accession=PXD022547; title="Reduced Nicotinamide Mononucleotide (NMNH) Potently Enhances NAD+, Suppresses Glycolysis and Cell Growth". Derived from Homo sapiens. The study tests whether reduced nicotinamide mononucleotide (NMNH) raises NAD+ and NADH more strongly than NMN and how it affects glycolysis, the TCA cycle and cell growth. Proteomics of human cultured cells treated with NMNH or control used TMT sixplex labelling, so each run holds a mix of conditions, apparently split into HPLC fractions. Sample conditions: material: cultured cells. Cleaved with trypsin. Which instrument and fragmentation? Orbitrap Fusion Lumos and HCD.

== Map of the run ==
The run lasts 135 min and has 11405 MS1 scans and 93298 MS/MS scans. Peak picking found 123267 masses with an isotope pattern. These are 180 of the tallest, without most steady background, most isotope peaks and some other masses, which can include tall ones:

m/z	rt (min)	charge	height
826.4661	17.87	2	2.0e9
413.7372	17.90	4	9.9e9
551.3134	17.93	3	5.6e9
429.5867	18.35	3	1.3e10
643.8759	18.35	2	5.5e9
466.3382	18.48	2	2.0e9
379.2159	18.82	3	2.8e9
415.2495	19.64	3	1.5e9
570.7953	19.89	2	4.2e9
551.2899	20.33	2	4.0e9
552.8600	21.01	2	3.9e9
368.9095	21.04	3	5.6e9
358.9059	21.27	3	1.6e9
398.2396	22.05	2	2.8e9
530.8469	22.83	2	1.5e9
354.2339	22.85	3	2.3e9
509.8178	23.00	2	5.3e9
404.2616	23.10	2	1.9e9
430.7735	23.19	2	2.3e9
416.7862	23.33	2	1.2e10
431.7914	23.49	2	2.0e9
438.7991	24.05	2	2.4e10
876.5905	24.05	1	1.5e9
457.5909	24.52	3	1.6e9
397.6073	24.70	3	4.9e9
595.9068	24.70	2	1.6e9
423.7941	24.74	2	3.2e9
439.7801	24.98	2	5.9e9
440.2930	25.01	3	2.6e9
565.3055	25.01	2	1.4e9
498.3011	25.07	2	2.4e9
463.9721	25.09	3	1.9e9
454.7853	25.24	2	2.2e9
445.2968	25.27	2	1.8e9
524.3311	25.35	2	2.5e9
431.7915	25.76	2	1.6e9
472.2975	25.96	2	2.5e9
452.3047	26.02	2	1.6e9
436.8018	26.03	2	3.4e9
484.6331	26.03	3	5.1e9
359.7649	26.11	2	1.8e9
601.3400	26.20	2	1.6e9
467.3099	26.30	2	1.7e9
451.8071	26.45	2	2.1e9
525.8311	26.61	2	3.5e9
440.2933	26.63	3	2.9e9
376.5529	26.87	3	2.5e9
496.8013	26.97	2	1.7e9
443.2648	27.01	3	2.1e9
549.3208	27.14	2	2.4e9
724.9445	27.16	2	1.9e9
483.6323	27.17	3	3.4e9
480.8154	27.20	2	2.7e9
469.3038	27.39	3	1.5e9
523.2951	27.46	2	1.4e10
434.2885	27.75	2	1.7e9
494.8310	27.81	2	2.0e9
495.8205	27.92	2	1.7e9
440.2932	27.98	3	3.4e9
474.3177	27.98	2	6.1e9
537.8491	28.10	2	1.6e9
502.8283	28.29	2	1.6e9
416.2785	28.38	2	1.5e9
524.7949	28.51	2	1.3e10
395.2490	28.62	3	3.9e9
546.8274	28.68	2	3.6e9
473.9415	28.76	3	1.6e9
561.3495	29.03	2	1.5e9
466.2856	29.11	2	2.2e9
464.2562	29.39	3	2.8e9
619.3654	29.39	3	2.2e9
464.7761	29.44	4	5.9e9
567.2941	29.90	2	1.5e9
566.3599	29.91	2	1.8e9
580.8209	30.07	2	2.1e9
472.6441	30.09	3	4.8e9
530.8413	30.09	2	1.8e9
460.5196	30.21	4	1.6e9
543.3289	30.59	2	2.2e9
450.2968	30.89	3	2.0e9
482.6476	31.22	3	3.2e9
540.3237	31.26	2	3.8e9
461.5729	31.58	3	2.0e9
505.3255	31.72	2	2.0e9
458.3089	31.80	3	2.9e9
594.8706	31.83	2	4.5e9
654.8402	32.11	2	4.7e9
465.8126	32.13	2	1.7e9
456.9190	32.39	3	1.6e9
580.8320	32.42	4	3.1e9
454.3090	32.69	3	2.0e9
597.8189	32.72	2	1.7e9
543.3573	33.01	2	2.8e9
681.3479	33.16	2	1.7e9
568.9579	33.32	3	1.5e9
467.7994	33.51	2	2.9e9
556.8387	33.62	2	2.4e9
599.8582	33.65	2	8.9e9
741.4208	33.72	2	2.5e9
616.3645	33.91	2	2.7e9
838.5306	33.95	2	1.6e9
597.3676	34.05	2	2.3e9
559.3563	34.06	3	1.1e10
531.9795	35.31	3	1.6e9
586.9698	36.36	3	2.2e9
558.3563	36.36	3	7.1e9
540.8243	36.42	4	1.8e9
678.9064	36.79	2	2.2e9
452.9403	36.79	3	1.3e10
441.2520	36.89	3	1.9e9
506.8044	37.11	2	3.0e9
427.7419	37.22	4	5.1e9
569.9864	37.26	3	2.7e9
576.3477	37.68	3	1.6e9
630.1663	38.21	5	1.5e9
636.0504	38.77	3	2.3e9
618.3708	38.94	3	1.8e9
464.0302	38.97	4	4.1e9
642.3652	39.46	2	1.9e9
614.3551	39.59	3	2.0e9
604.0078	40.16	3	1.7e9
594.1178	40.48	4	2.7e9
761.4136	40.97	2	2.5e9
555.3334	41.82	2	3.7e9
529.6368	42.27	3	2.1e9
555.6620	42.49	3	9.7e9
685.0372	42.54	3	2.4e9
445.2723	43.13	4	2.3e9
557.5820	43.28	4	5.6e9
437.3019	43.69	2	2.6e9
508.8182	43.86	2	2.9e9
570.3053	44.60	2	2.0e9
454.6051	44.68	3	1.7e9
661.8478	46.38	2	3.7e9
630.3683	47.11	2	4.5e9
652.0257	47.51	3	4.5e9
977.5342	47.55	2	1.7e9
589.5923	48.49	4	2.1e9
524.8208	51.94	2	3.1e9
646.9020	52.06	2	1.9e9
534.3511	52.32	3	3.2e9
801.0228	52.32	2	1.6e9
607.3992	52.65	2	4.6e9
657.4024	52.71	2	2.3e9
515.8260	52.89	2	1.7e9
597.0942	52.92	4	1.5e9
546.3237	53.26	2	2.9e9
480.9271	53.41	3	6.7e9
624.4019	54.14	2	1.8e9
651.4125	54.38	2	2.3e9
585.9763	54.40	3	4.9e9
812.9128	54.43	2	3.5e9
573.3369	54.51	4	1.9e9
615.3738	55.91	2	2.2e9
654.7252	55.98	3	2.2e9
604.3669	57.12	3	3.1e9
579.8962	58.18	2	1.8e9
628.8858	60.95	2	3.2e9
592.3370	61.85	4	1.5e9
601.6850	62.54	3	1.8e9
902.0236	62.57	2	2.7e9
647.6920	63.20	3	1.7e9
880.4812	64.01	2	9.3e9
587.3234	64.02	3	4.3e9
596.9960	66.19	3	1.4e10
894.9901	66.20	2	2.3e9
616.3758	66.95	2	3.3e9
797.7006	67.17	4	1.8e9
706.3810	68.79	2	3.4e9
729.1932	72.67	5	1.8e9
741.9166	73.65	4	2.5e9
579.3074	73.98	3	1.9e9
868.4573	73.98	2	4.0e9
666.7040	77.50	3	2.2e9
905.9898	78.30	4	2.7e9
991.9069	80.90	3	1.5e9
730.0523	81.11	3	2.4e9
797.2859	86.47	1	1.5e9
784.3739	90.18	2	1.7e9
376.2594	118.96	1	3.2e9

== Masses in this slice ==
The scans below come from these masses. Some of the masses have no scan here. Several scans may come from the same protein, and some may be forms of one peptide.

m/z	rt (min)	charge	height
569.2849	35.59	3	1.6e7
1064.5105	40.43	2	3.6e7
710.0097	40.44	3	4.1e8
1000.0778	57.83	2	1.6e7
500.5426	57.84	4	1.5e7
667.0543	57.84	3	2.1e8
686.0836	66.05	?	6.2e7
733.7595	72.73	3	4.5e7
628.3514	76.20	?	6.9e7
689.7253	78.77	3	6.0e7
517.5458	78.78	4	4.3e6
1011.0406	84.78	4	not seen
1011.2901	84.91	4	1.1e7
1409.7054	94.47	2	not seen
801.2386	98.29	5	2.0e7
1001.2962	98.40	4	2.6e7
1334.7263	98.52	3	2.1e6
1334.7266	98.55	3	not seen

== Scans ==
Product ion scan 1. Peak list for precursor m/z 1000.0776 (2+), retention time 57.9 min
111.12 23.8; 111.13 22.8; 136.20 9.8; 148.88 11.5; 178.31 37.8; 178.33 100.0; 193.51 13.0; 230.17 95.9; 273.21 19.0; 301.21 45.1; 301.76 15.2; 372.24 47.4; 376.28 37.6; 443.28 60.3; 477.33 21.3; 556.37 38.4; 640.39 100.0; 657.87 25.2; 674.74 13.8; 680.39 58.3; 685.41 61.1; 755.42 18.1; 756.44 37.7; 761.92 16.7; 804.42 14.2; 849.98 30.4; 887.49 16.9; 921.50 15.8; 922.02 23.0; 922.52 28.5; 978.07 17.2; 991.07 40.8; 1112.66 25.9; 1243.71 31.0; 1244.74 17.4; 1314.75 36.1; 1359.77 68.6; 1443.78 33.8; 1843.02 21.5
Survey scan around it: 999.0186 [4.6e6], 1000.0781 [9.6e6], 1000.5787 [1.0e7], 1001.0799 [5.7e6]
Annotation: whole tag 230.17, a1 273.21, b1 301.21, b2 372.24, y1 376.28, b3 443.28, y2 477.33, b4 556.37, y3 640.39, y7(2+) 657.87, b9(2+) 680.39, b5 685.41, y4 755.42, b6 756.44, b10(2+) 761.92, y11(2+) 849.98, b7 887.49, prec-H2O(2+) 991.07, y5 1112.66, y6 1243.71, b8 1244.74, y7 1314.75, b9 1359.77, y8 1443.78
Leading candidate: [TMT6plex]-AAALEAMK[TMT6plex]DYTK[TMT6plex]
Certainty: 99%
From: Stress-induced-phosphoprotein 1 (STIP1, P31948)

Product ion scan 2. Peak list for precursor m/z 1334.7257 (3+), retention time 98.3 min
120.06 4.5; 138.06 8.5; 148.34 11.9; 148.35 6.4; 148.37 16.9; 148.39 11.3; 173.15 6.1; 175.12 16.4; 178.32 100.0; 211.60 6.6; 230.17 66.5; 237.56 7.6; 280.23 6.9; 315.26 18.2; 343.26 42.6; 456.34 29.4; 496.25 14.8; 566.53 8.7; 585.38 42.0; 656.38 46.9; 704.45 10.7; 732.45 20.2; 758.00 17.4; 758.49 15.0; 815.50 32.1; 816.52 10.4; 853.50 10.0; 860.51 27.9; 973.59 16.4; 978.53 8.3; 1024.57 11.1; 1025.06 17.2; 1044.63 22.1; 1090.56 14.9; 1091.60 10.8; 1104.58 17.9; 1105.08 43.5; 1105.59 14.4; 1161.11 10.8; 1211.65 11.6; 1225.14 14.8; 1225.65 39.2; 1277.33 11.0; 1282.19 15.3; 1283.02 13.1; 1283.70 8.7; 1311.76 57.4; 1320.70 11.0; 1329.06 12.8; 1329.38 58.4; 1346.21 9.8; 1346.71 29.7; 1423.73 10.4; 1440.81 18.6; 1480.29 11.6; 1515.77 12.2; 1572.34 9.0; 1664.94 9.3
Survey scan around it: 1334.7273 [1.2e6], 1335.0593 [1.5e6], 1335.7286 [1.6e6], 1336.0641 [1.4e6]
Annotation: y1 175.12, whole tag 230.17, a1 315.26, b1 343.26, b2 456.34, y4 496.25, b3 585.38, y9(2+) 656.38, b4 732.45, b9(2+) 758.00, b10(2+) 815.50, PTFIK[TMT6plex] internal 816.52, b5 860.51, b6 973.59, b13(2+) 1024.57, b7 1044.63, b14(2+) 1104.58, b14(2+) 13C 1105.08, b15(2+) 1161.11, b16(2+) 1225.14, b16(2+) 13C 1225.65, y9 1311.76, prec-NH3(3+) 1329.06, b18(2+) 1346.21, b18(2+) 13C 1346.71, y10 1440.81, y12-NH3 1664.94
Leading candidate: [TMT6plex]-LLEFQLALK[TMT6plex]DC[Carbamidomethyl]EEC[Carbamidomethyl]IQLEPTFIK[TMT6plex]GYTR
Certainty: 99%
From: Stress-induced-phosphoprotein 1 (STIP1, P31948)

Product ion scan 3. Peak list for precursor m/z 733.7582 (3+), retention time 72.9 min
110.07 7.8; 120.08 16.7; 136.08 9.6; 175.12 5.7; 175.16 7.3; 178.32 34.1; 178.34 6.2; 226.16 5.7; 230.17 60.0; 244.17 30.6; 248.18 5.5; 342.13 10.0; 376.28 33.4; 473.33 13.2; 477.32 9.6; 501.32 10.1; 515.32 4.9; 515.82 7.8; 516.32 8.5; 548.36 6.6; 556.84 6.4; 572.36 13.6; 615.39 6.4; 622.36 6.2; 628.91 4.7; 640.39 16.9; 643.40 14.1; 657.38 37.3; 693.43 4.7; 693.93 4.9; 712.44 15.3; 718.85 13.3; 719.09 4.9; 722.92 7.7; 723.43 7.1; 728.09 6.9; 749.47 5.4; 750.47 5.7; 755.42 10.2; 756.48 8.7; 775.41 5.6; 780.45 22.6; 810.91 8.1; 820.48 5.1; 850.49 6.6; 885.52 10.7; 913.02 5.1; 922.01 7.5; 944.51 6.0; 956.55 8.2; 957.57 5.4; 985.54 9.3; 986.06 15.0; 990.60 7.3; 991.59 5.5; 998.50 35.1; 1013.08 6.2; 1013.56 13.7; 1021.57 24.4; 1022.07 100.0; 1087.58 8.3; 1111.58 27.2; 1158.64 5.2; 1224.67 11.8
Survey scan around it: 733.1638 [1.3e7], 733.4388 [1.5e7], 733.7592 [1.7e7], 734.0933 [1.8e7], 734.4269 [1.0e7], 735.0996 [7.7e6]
Relative to scan 1, the neutral mass is about 200.11 Da heavier. Shared peaks include that scan's y1, y2, y3 and y4. Moved by the same mass: scan 1's b1 to 501.32 (b2 here), b2 to 572.36 (b3 here), b3 to 643.40 (b4 here), b4 to 756.48 (b5 here), b5 to 885.52 (b6 here).
Annotation: imm. Y 136.08, whole tag 230.17, y1 376.28, a2 473.33, y2 477.32, b2 501.32, y5(2+) 556.84, b3 572.36, y6(2+) 622.36, y3 640.39, b4 643.40, prec-NH3(3+) 728.09, y4 755.42, b5 756.48, b10(2+) 780.45, b6 885.52, b7 956.55, b8 1087.58
Leading candidate: [TMT6plex]-K[Lactyl]AAALEAMK[TMT6plex]DYTK[TMT6plex]
Certainty: 75%
Alternatives: another sequence or form (confidence 25%)
From: Stress-induced-phosphoprotein 1 (STIP1, P31948), if the peptide is right

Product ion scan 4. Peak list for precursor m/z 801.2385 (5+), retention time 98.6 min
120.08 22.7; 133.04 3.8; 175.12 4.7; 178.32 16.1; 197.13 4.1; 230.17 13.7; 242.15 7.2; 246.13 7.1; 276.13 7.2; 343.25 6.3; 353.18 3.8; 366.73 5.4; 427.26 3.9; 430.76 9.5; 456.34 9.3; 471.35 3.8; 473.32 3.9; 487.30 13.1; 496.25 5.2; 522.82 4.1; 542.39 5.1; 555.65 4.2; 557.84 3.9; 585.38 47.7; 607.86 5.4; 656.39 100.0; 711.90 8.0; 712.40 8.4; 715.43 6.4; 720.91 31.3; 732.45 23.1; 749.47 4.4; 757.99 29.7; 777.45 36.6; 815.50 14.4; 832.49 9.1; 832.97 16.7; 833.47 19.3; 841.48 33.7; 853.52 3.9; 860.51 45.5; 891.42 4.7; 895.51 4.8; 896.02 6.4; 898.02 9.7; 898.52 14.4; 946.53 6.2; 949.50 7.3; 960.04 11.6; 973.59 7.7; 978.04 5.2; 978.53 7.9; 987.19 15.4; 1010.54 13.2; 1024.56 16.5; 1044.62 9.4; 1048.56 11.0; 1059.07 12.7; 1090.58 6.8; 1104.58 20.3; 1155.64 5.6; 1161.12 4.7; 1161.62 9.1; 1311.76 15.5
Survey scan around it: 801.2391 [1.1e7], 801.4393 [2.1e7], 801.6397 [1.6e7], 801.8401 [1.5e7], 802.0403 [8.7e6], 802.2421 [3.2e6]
Same neutral mass as scan 2, in a different charge state and at about the same time. Shared peaks include scan 2's b10(2+), b13(2+), b14(2+), b15(2+), y1, y4, y9 and y9(2+).
Annotation: imm. F 120.08, imm. C(cam) 133.04, y1 175.12, whole tag 230.17, QL internal 242.15, FQ internal 276.13, b1 343.25, y5(2+) 427.26, b2 456.34, LK[TMT6plex] internal 471.35, y4 496.25, ALK[TMT6plex] internal 542.39, b3 585.38, y8(2+) 607.86, y9(2+) 656.39, y10-H2O(2+) 711.90, y10-H2O(2+) 13C 712.40, y10(2+) 720.91, b4 732.45, b9-NH3(2+) 749.47, b9(2+) 757.99, y11(2+) 777.45, b10(2+) 815.50, y12-NH3(2+) 832.97, y12-NH3(2+) 13C 833.47, y12(2+) 841.48, y5 853.52, b5 860.51, b11(2+) 895.51, b11(2+) 13C 896.02, y13(2+) 898.02, y13(2+) 13C 898.52, b12(2+) 960.04, b6 973.59, y14(2+) 978.04, y14(2+) 13C 978.53, b13(2+) 1024.56, b7 1044.62, b14(2+) 1104.58, b15(2+) 1161.12, b15(2+) 13C 1161.62, y9 1311.76
Leading candidate: [TMT6plex]-LLEFQLALK[TMT6plex]DC[Carbamidomethyl]EEC[Carbamidomethyl]IQLEPTFIK[TMT6plex]GYTR
Certainty: 99%
From: Stress-induced-phosphoprotein 1 (STIP1, P31948)

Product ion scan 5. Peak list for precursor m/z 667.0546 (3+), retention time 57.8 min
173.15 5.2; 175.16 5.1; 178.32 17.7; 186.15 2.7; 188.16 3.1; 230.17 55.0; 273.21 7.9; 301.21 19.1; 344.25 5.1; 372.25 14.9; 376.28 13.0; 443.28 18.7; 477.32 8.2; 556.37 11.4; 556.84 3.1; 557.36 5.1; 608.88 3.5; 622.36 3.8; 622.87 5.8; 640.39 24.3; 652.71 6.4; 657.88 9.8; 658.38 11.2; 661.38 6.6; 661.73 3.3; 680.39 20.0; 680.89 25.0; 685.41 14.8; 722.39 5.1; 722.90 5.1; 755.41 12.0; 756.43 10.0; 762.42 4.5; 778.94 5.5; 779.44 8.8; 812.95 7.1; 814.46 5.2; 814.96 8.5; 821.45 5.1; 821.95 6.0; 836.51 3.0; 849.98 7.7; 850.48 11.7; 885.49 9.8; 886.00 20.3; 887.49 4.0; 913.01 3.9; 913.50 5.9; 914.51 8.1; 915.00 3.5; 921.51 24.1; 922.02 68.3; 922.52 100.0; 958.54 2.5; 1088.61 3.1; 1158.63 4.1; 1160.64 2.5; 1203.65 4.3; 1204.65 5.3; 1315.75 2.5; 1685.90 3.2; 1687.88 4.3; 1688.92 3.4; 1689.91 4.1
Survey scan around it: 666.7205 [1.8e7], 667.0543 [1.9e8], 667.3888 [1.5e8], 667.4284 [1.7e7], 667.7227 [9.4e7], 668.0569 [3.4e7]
Same neutral mass as scan 1, at another charge and at about the same time. Recurring here: that scan's b7, b9(2+), y1, y2, y3, y4, y7(2+) and y11(2+).
Annotation: whole tag 230.17, a1 273.21, b1 301.21, a2 344.25, b2 372.25, y1 376.28, b3 443.28, y2 477.32, b4 556.37, y5(2+) 556.84, y6(2+) 622.36, b8(2+) 622.87, y3 640.39, y7(2+) 657.88, y7(2+) 13C 658.38, prec-NH3(3+) 661.38, b9(2+) 680.39, b9(2+) 13C 680.89, b5 685.41, y8(2+) 722.39, y8(2+) 13C 722.90, y4 755.41, b6 756.43, y9(2+) 778.94, y9(2+) 13C 779.44, y10(2+) 814.46, y10(2+) 13C 814.96, y11(2+) 849.98, y11(2+) 13C 850.48, b7 887.49
Leading candidate: [TMT6plex]-AAALEAMK[TMT6plex]DYTK[TMT6plex]
Certainty: 99%
From: Stress-induced-phosphoprotein 1 (STIP1, P31948)

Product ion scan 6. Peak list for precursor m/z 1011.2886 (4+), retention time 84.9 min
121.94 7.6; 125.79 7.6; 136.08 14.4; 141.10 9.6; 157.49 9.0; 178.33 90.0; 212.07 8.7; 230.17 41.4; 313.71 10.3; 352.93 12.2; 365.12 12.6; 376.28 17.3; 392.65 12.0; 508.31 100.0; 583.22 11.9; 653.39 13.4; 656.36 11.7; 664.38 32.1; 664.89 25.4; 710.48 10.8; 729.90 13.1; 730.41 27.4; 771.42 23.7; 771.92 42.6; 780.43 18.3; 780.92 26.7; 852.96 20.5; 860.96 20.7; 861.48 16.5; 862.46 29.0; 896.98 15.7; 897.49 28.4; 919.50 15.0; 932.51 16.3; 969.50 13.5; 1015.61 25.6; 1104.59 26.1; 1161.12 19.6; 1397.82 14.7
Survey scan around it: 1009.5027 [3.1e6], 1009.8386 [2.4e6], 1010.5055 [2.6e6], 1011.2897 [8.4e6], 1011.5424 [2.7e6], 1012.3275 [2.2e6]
Annotation: imm. Y 136.08, whole tag 230.17, y1 376.28, b5(2+) 508.31, y3 653.39, y7(2+) 656.36, b8(2+) 664.89, y8(2+) 729.90, b9(2+) 730.41, b10-H2O(2+) 771.92, b10(2+) 780.92, y10(2+) 860.96, b11(2+) 862.46, b13(2+) 969.50, b5 1015.61
Leading candidate: [TMT6plex]-AK[TMT6plex]ELDPTN[Deamidated]MTYITNQAAVYFEK[TMT6plex]GDYNK[TMT6plex]
Certainty: 65%
Alternatives: [TMT6plex]-AK[TMT6plex]ELDPTNMTYITNQAAVYFEK[TMT6plex]GDYNK[TMT6plex] selected as M+1 (confidence 10%); another sequence or form (confidence 25%)
From: Stress-induced-phosphoprotein 1 (STIP1, P31948), if the peptide is right

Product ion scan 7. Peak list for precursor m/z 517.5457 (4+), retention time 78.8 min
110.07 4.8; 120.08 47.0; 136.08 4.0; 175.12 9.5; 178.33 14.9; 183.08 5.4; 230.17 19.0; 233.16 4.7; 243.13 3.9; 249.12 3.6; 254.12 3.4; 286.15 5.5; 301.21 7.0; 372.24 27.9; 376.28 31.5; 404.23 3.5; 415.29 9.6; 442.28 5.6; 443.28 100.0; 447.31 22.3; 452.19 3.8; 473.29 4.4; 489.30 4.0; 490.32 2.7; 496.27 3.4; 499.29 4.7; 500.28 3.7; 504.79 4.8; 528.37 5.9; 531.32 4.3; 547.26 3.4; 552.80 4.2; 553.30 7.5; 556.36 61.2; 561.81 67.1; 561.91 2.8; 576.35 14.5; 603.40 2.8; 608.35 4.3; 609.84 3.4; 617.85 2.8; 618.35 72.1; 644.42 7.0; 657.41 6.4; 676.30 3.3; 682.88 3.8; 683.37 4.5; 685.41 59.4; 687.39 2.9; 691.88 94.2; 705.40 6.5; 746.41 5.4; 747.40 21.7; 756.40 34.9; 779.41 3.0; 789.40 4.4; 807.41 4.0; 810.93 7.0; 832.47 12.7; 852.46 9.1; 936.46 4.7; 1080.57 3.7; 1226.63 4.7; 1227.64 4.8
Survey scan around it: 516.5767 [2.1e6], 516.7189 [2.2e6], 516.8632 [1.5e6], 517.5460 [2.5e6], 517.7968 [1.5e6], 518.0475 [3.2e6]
Annotation: imm. F 120.08, whole tag 230.17, LE internal 243.13, b1 301.21, b2 372.24, y1 376.28, a3 415.29, b3 443.28, y2 447.31, y6-NH3(2+) 496.27, y6(2+) 504.79, a4 528.37, NRFE internal 547.26, y7-H2O(2+) 552.80, y7-NH3(2+) 553.30, b4 556.36, y7(2+) 561.81, y3 576.35, b9(2+) 608.35, y8(2+) 618.35, a5 657.41, y9-H2O(2+) 682.88, y9-NH3(2+) 683.37, b5 685.41, y4-H2O 687.39, y9(2+) 691.88, y4 705.40, b11(2+) 746.41, y10-H2O(2+) 747.40, y10(2+) 756.40, b12(2+) 810.93, b6 832.47, y5 852.46
Leading candidate: [TMT6plex]-AAALEFLNRFEEAK[TMT6plex]
Certainty: 99%
From: Stress-induced-phosphoprotein 1 (STIP1, P31948)

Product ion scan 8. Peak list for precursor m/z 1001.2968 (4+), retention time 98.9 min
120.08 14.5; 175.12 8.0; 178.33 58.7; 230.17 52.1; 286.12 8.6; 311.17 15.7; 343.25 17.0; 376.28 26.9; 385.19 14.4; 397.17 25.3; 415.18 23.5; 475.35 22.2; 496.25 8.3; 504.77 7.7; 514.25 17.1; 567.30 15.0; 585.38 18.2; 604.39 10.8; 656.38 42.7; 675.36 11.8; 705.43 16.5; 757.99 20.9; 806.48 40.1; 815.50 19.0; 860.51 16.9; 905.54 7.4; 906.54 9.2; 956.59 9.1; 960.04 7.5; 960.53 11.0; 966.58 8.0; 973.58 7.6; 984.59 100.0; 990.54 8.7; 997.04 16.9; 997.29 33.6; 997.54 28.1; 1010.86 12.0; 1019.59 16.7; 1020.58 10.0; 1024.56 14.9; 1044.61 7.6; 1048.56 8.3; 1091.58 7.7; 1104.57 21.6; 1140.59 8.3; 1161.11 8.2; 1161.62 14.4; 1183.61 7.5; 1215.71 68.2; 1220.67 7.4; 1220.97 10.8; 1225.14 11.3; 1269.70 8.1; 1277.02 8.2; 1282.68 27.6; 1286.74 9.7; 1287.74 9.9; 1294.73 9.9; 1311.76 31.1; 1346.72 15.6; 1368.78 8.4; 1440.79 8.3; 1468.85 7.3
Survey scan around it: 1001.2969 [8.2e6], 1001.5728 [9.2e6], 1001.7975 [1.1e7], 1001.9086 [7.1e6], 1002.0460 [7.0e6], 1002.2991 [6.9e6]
Same neutral mass as scan 4, at another charge and at about the same time. Shared peaks include scan 4's b12(2+), b13(2+), b14(2+), b15(2+), y1, y4, y9 and y9(2+).
Annotation: imm. F 120.08, y1 175.12, whole tag 230.17, b1 343.25, y4 496.25, b3 585.38, y9(2+) 656.38, b9(2+) 757.99, b10-H2O(2+) 806.48, b10(2+) 815.50, b5 860.51, b12(2+) 960.04, b12(2+) 13C 960.53, y6 966.58, b6 973.58, prec-NH3(4+) 997.04, prec-NH3(4+) 13C 997.29, prec-NH3(4+) 13C2 997.54, b13(2+) 1024.56, b14(2+) 1104.57, b15(2+) 1161.11, b15(2+) 13C 1161.62, b16(2+) 1225.14, y9-NH3 1294.73, y9 1311.76, y10 1440.79
Leading candidate: [TMT6plex]-LLEFQLALK[TMT6plex]DC[Carbamidomethyl]EEC[Carbamidomethyl]IQLEPTFIK[TMT6plex]GYTR
Certainty: 99%
From: Stress-induced-phosphoprotein 1 (STIP1, P31948)

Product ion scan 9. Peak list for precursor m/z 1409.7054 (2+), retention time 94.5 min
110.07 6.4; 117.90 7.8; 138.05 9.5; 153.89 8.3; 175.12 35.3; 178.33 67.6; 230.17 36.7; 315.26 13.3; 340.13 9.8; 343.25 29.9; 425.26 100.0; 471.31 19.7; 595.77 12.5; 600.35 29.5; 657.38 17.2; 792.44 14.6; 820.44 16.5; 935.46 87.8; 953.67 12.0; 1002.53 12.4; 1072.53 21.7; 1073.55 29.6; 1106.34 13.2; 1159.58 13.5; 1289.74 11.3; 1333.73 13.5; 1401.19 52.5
Annotation: imm. H 110.07, y1 175.12, whole tag 230.17, a1 315.26, DHS internal 340.13, b1 343.25, y3 425.26, b2 471.31, b3 600.35, b4 657.38, b5 820.44, b6 935.46, y8 1002.53, b7 1072.53, y11 1333.73, prec-NH3(2+) 1401.19
Leading candidate: [TMT6plex]-LQEGYDHSYYFIATFITDHIR
Certainty: 99%
From: S-formylglutathione hydrolase (ESD, P10768)

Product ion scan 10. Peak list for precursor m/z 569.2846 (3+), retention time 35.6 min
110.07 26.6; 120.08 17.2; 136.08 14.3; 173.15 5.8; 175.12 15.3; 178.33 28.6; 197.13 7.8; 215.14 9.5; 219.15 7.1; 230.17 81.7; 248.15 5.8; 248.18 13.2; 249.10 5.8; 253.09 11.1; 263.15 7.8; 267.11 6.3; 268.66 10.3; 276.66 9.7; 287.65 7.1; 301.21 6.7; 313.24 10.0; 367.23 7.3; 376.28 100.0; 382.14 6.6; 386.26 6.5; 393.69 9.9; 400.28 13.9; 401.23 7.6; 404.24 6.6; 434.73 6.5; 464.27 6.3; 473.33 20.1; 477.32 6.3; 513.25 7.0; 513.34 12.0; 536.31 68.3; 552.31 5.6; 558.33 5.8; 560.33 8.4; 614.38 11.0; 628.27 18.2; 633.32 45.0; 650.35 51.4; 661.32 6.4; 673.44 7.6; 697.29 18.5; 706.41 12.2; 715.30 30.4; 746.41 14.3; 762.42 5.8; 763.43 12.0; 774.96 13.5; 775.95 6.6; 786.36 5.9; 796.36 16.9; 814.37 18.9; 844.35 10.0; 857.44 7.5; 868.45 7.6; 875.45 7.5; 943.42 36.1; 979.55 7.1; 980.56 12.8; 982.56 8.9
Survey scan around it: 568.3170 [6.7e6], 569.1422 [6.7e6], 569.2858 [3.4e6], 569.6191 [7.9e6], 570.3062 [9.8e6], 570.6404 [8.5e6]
Annotation: imm. H 110.07, imm. F 120.08, a2 219.15, whole tag 230.17, EH-H2O internal 249.10, HD internal 253.09, EH internal 267.11, y2(2+) 268.66, y1 376.28, EHD internal 382.14, b4 513.25, y2 536.31, b5 628.27, y3-NH3 633.32, y3 650.35, b6-H2O 697.29, b6 715.30, y4-NH3 746.41, y4 763.43, b7-H2O 796.36, b7 814.37, y5-NH3 875.45, b8 943.42
Leading candidate: VFEHDSVELNC[Carbamidomethyl]K[TMT6plex]
Certainty: 99%
From: S-formylglutathione hydrolase (ESD, P10768)

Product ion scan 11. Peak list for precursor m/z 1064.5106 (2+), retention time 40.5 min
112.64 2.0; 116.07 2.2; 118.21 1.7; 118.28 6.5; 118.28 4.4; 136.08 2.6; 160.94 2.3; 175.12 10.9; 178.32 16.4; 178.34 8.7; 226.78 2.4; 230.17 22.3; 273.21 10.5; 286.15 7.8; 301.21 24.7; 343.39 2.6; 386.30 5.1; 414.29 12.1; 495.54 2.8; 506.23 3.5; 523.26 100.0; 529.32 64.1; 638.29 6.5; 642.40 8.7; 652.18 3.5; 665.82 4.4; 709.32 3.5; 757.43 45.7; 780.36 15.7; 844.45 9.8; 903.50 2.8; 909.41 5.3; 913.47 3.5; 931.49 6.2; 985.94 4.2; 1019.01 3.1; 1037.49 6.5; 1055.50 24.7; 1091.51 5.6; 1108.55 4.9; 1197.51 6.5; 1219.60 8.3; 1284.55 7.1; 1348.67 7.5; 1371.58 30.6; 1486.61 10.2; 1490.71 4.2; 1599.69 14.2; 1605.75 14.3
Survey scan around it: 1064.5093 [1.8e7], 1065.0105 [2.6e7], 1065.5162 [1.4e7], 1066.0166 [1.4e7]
Annotation: imm. Y 136.08, y1 175.12, whole tag 230.17, y2-NH3 286.15, y4-NH3 506.23, y4 523.26, y5 638.29, b10-H2O(2+) 665.82, y6 709.32, y7 780.36, y8 909.41, prec-H2O(2+) 1055.50, b9 1219.60, b10 1348.67, b12 1490.71, b13 1605.75
Leading candidate: ALDLDSSC[Carbamidomethyl]K[TMT6plex]EAADGYQR
Certainty: 85%
Alternatives: another sequence or form (confidence 15%)
From: Stress-induced-phosphoprotein 1 (STIP1, P31948)

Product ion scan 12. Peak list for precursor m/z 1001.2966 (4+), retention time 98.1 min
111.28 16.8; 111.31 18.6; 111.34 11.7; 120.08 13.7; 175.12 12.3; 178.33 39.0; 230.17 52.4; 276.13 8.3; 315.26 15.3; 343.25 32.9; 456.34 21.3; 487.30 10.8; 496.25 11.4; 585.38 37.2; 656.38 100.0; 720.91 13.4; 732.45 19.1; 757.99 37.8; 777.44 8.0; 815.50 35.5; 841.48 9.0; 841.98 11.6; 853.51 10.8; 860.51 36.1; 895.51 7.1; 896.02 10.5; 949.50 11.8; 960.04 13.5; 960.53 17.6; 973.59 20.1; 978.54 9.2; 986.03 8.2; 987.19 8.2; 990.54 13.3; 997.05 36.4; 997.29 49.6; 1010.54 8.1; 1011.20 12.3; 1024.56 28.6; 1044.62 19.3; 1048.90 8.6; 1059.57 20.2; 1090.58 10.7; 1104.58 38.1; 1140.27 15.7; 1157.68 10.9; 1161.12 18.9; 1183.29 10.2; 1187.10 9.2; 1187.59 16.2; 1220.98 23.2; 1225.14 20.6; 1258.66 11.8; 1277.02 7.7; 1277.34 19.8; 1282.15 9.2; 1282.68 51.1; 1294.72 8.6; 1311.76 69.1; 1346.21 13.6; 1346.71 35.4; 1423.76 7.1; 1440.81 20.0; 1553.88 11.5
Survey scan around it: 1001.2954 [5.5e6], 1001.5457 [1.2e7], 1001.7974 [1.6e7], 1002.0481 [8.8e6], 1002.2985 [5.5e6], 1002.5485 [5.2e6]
The same precursor as scan 8. Shared peaks include that scan's b14(2+), b15(2+), b16(2+), y1, y4, y9, y9(2+) and y10.
Annotation: imm. F 120.08, y1 175.12, whole tag 230.17, FQ internal 276.13, a1 315.26, b1 343.25, b2 456.34, y4 496.25, b3 585.38, y9(2+) 656.38, y10(2+) 720.91, b4 732.45, b9(2+) 757.99, y11(2+) 777.44, b10(2+) 815.50, y12(2+) 841.48, y12(2+) 13C 841.98, y5 853.51, b5 860.51, b11(2+) 895.51, b11(2+) 13C 896.02, b12(2+) 960.04, b12(2+) 13C 960.53, b6 973.59, prec-NH3(4+) 997.05, prec-NH3(4+) 13C 997.29, y21(3+) 1010.54, b13(2+) 1024.56, b7 1044.62, b14(2+) 1104.58, b15(2+) 1161.12, y17(2+) 1187.10, y17(2+) 13C 1187.59, b16(2+) 1225.14, y9 1311.76, b18(2+) 1346.21, b18(2+) 13C 1346.71, y10 1440.81, y11 1553.88
Leading candidate: [TMT6plex]-LLEFQLALK[TMT6plex]DC[Carbamidomethyl]EEC[Carbamidomethyl]IQLEPTFIK[TMT6plex]GYTR
Certainty: 99%
From: Stress-induced-phosphoprotein 1 (STIP1, P31948)

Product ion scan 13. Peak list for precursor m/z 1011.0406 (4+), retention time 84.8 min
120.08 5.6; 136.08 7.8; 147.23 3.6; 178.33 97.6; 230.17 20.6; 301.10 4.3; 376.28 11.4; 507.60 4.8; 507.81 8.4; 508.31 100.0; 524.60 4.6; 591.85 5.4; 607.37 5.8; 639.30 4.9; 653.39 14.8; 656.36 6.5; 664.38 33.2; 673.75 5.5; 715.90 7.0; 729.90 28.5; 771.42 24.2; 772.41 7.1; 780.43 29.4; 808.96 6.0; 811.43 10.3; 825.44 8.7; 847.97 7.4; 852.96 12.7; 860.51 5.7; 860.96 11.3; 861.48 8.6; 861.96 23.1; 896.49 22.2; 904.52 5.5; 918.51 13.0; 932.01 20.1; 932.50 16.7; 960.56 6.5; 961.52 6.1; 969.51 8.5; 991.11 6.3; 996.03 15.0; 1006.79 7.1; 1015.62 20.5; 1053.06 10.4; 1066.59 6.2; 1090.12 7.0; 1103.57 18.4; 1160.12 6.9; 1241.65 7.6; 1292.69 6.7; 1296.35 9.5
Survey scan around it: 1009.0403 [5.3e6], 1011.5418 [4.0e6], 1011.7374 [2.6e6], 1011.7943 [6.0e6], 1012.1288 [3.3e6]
Annotation: imm. F 120.08, imm. Y 136.08, whole tag 230.17, y1 376.28, b5(2+) 508.31, y6(2+) 591.85, b7(2+) 607.37, y3 653.39, y7(2+) 656.36, b8(2+) 664.38, b9(2+) 729.90, b10-H2O(2+) 771.42, b10(2+) 780.43, y9(2+) 811.43, y5 825.44, b11-H2O(2+) 852.96, y10(2+) 860.96, b11(2+) 861.96, y11(2+) 896.49, b12(2+) 918.51, y12(2+) 932.01, y13(2+) 996.03, prec-NH3(4+) 1006.79, b5 1015.62, y14(2+) 1053.06, y15(2+) 1103.57, y16(2+) 1160.12, y17(2+) 1241.65
Leading candidate: [TMT6plex]-AK[TMT6plex]ELDPTNMTYITNQAAVYFEK[TMT6plex]GDYNK[TMT6plex]
Certainty: 99%
From: Stress-induced-phosphoprotein 1 (STIP1, P31948)

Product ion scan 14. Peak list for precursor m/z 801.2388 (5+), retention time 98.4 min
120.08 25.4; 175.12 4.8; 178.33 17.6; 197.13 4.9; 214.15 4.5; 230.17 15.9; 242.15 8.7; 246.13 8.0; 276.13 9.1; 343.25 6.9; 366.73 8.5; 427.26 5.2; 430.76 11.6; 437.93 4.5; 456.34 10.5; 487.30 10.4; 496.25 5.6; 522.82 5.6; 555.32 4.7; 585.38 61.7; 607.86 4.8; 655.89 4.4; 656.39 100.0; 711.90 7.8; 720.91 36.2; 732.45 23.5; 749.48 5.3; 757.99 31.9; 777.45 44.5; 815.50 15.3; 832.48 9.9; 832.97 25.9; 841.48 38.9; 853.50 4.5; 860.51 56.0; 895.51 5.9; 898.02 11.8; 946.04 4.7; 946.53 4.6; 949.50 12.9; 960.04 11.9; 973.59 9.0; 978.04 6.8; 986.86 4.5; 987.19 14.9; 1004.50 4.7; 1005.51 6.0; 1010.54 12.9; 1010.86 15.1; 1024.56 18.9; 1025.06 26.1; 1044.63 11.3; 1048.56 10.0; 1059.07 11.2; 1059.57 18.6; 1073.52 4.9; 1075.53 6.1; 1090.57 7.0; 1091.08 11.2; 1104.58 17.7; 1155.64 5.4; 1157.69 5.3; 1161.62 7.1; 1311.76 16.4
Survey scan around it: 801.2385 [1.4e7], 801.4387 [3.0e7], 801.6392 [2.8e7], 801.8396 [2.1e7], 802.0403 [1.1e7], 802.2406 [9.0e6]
The same neutral mass as scan 12, in a different charge state and at about the same time. The peaks in common include that scan's y1, y4, y5, y9, y9(2+), y10(2+), y11(2+) and y12(2+).
Annotation: imm. F 120.08, y1 175.12, QL-CO internal 214.15, whole tag 230.17, QL internal 242.15, FQ internal 276.13, b1 343.25, y5(2+) 427.26, y9(3+) 437.93, b2 456.34, y4 496.25, b3 585.38, y8(2+) 607.86, y9(2+) 656.39, y10-H2O(2+) 711.90, y10(2+) 720.91, b4 732.45, b9-NH3(2+) 749.48, b9(2+) 757.99, y11(2+) 777.45, b10(2+) 815.50, y12-H2O(2+) 832.48, y12-NH3(2+) 832.97, y12(2+) 841.48, y5 853.50, b5 860.51, b11(2+) 895.51, y13(2+) 898.02, b12(2+) 960.04, b6 973.59, y14(2+) 978.04, y20(3+) 986.86, y20(3+) 13C 987.19, b13(2+) 1024.56, b13(2+) 13C 1025.06, b7 1044.63, b14(2+) 1104.58, y9 1311.76
Leading candidate: [TMT6plex]-LLEFQLALK[TMT6plex]DC[Carbamidomethyl]EEC[Carbamidomethyl]IQLEPTFIK[TMT6plex]GYTR
Certainty: 99%
From: Stress-induced-phosphoprotein 1 (STIP1, P31948)

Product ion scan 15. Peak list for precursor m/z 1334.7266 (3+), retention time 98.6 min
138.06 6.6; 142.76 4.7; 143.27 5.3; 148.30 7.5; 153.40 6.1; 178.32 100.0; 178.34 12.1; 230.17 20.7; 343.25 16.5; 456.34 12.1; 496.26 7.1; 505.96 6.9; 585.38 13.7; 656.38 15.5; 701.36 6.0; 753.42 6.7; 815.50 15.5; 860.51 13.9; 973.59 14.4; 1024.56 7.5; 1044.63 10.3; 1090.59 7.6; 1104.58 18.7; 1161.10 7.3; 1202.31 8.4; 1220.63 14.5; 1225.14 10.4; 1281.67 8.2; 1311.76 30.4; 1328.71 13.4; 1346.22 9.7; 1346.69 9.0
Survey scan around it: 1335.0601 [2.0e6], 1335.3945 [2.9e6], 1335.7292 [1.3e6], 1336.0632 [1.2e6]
The same neutral mass as scan 8, in a different charge state and at about the same time. Shared peaks include scan 8's b10(2+), b13(2+), b14(2+), b15(2+), b16(2+), y4, y9 and y9(2+).
Annotation: whole tag 230.17, b1 343.25, b2 456.34, y4 496.26, b3 585.38, y9(2+) 656.38, b10(2+) 815.50, b5 860.51, b6 973.59, b13(2+) 1024.56, b7 1044.63, b14(2+) 1104.58, b15(2+) 1161.10, b16(2+) 1225.14, b17(2+) 1281.67, y9 1311.76, prec-H2O(3+) 1328.71, b18(2+) 1346.22
Leading candidate: [TMT6plex]-LLEFQLALK[TMT6plex]DC[Carbamidomethyl]EEC[Carbamidomethyl]IQLEPTFIK[TMT6plex]GYTR
Certainty: 99%
From: Stress-induced-phosphoprotein 1 (STIP1, P31948)

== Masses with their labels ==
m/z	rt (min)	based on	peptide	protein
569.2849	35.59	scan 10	VFEHDSVELNC[Carbamidomethyl]K[TMT6plex]	ESD
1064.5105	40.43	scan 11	ALDLDSSC[Carbamidomethyl]K[TMT6plex]EAADGYQR	STIP1
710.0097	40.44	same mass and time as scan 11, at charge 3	ALDLDSSC[Carbamidomethyl]K[TMT6plex]EAADGYQR	STIP1
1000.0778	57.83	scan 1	[TMT6plex]-AAALEAMK[TMT6plex]DYTK[TMT6plex]	STIP1
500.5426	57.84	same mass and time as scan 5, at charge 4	[TMT6plex]-AAALEAMK[TMT6plex]DYTK[TMT6plex]	STIP1
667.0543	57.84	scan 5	[TMT6plex]-AAALEAMK[TMT6plex]DYTK[TMT6plex]	STIP1
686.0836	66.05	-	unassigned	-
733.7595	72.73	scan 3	[TMT6plex]-K[Lactyl]AAALEAMK[TMT6plex]DYTK[TMT6plex] (uncertain)	STIP1, if the peptide is right
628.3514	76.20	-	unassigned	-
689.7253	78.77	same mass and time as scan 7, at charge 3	[TMT6plex]-AAALEFLNRFEEAK[TMT6plex]	STIP1
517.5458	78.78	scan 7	[TMT6plex]-AAALEFLNRFEEAK[TMT6plex]	STIP1
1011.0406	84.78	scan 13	[TMT6plex]-AK[TMT6plex]ELDPTNMTYITNQAAVYFEK[TMT6plex]GDYNK[TMT6plex]	STIP1
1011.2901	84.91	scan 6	[TMT6plex]-AK[TMT6plex]ELDPTN[Deamidated]MTYITNQAAVYFEK[TMT6plex]GDYNK[TMT6plex] (uncertain)	STIP1, if the peptide is right
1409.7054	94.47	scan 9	[TMT6plex]-LQEGYDHSYYFIATFITDHIR	ESD
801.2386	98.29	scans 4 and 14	[TMT6plex]-LLEFQLALK[TMT6plex]DC[Carbamidomethyl]EEC[Carbamidomethyl]IQLEPTFIK[TMT6plex]GYTR	STIP1
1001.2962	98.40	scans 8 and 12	[TMT6plex]-LLEFQLALK[TMT6plex]DC[Carbamidomethyl]EEC[Carbamidomethyl]IQLEPTFIK[TMT6plex]GYTR	STIP1
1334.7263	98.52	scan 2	[TMT6plex]-LLEFQLALK[TMT6plex]DC[Carbamidomethyl]EEC[Carbamidomethyl]IQLEPTFIK[TMT6plex]GYTR	STIP1
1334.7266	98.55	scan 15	[TMT6plex]-LLEFQLALK[TMT6plex]DC[Carbamidomethyl]EEC[Carbamidomethyl]IQLEPTFIK[TMT6plex]GYTR	STIP1

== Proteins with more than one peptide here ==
- Scans 1, 2, 4, 5, 7, 8, 11, 12, 13, 14 and 15: 5 peptides of Stress-induced-phosphoprotein 1 (STIP1, P31948). These scans cover residues 79-92, 251-277, 407-433, 435-446 and 454-470 of its 543 residues. Scans 3 and 6 may belong here too.
- Scans 9 and 10: 2 peptides of S-formylglutathione hydrolase (ESD, P10768). These scans cover residues 18-29 and 254-274 of its 282 residues.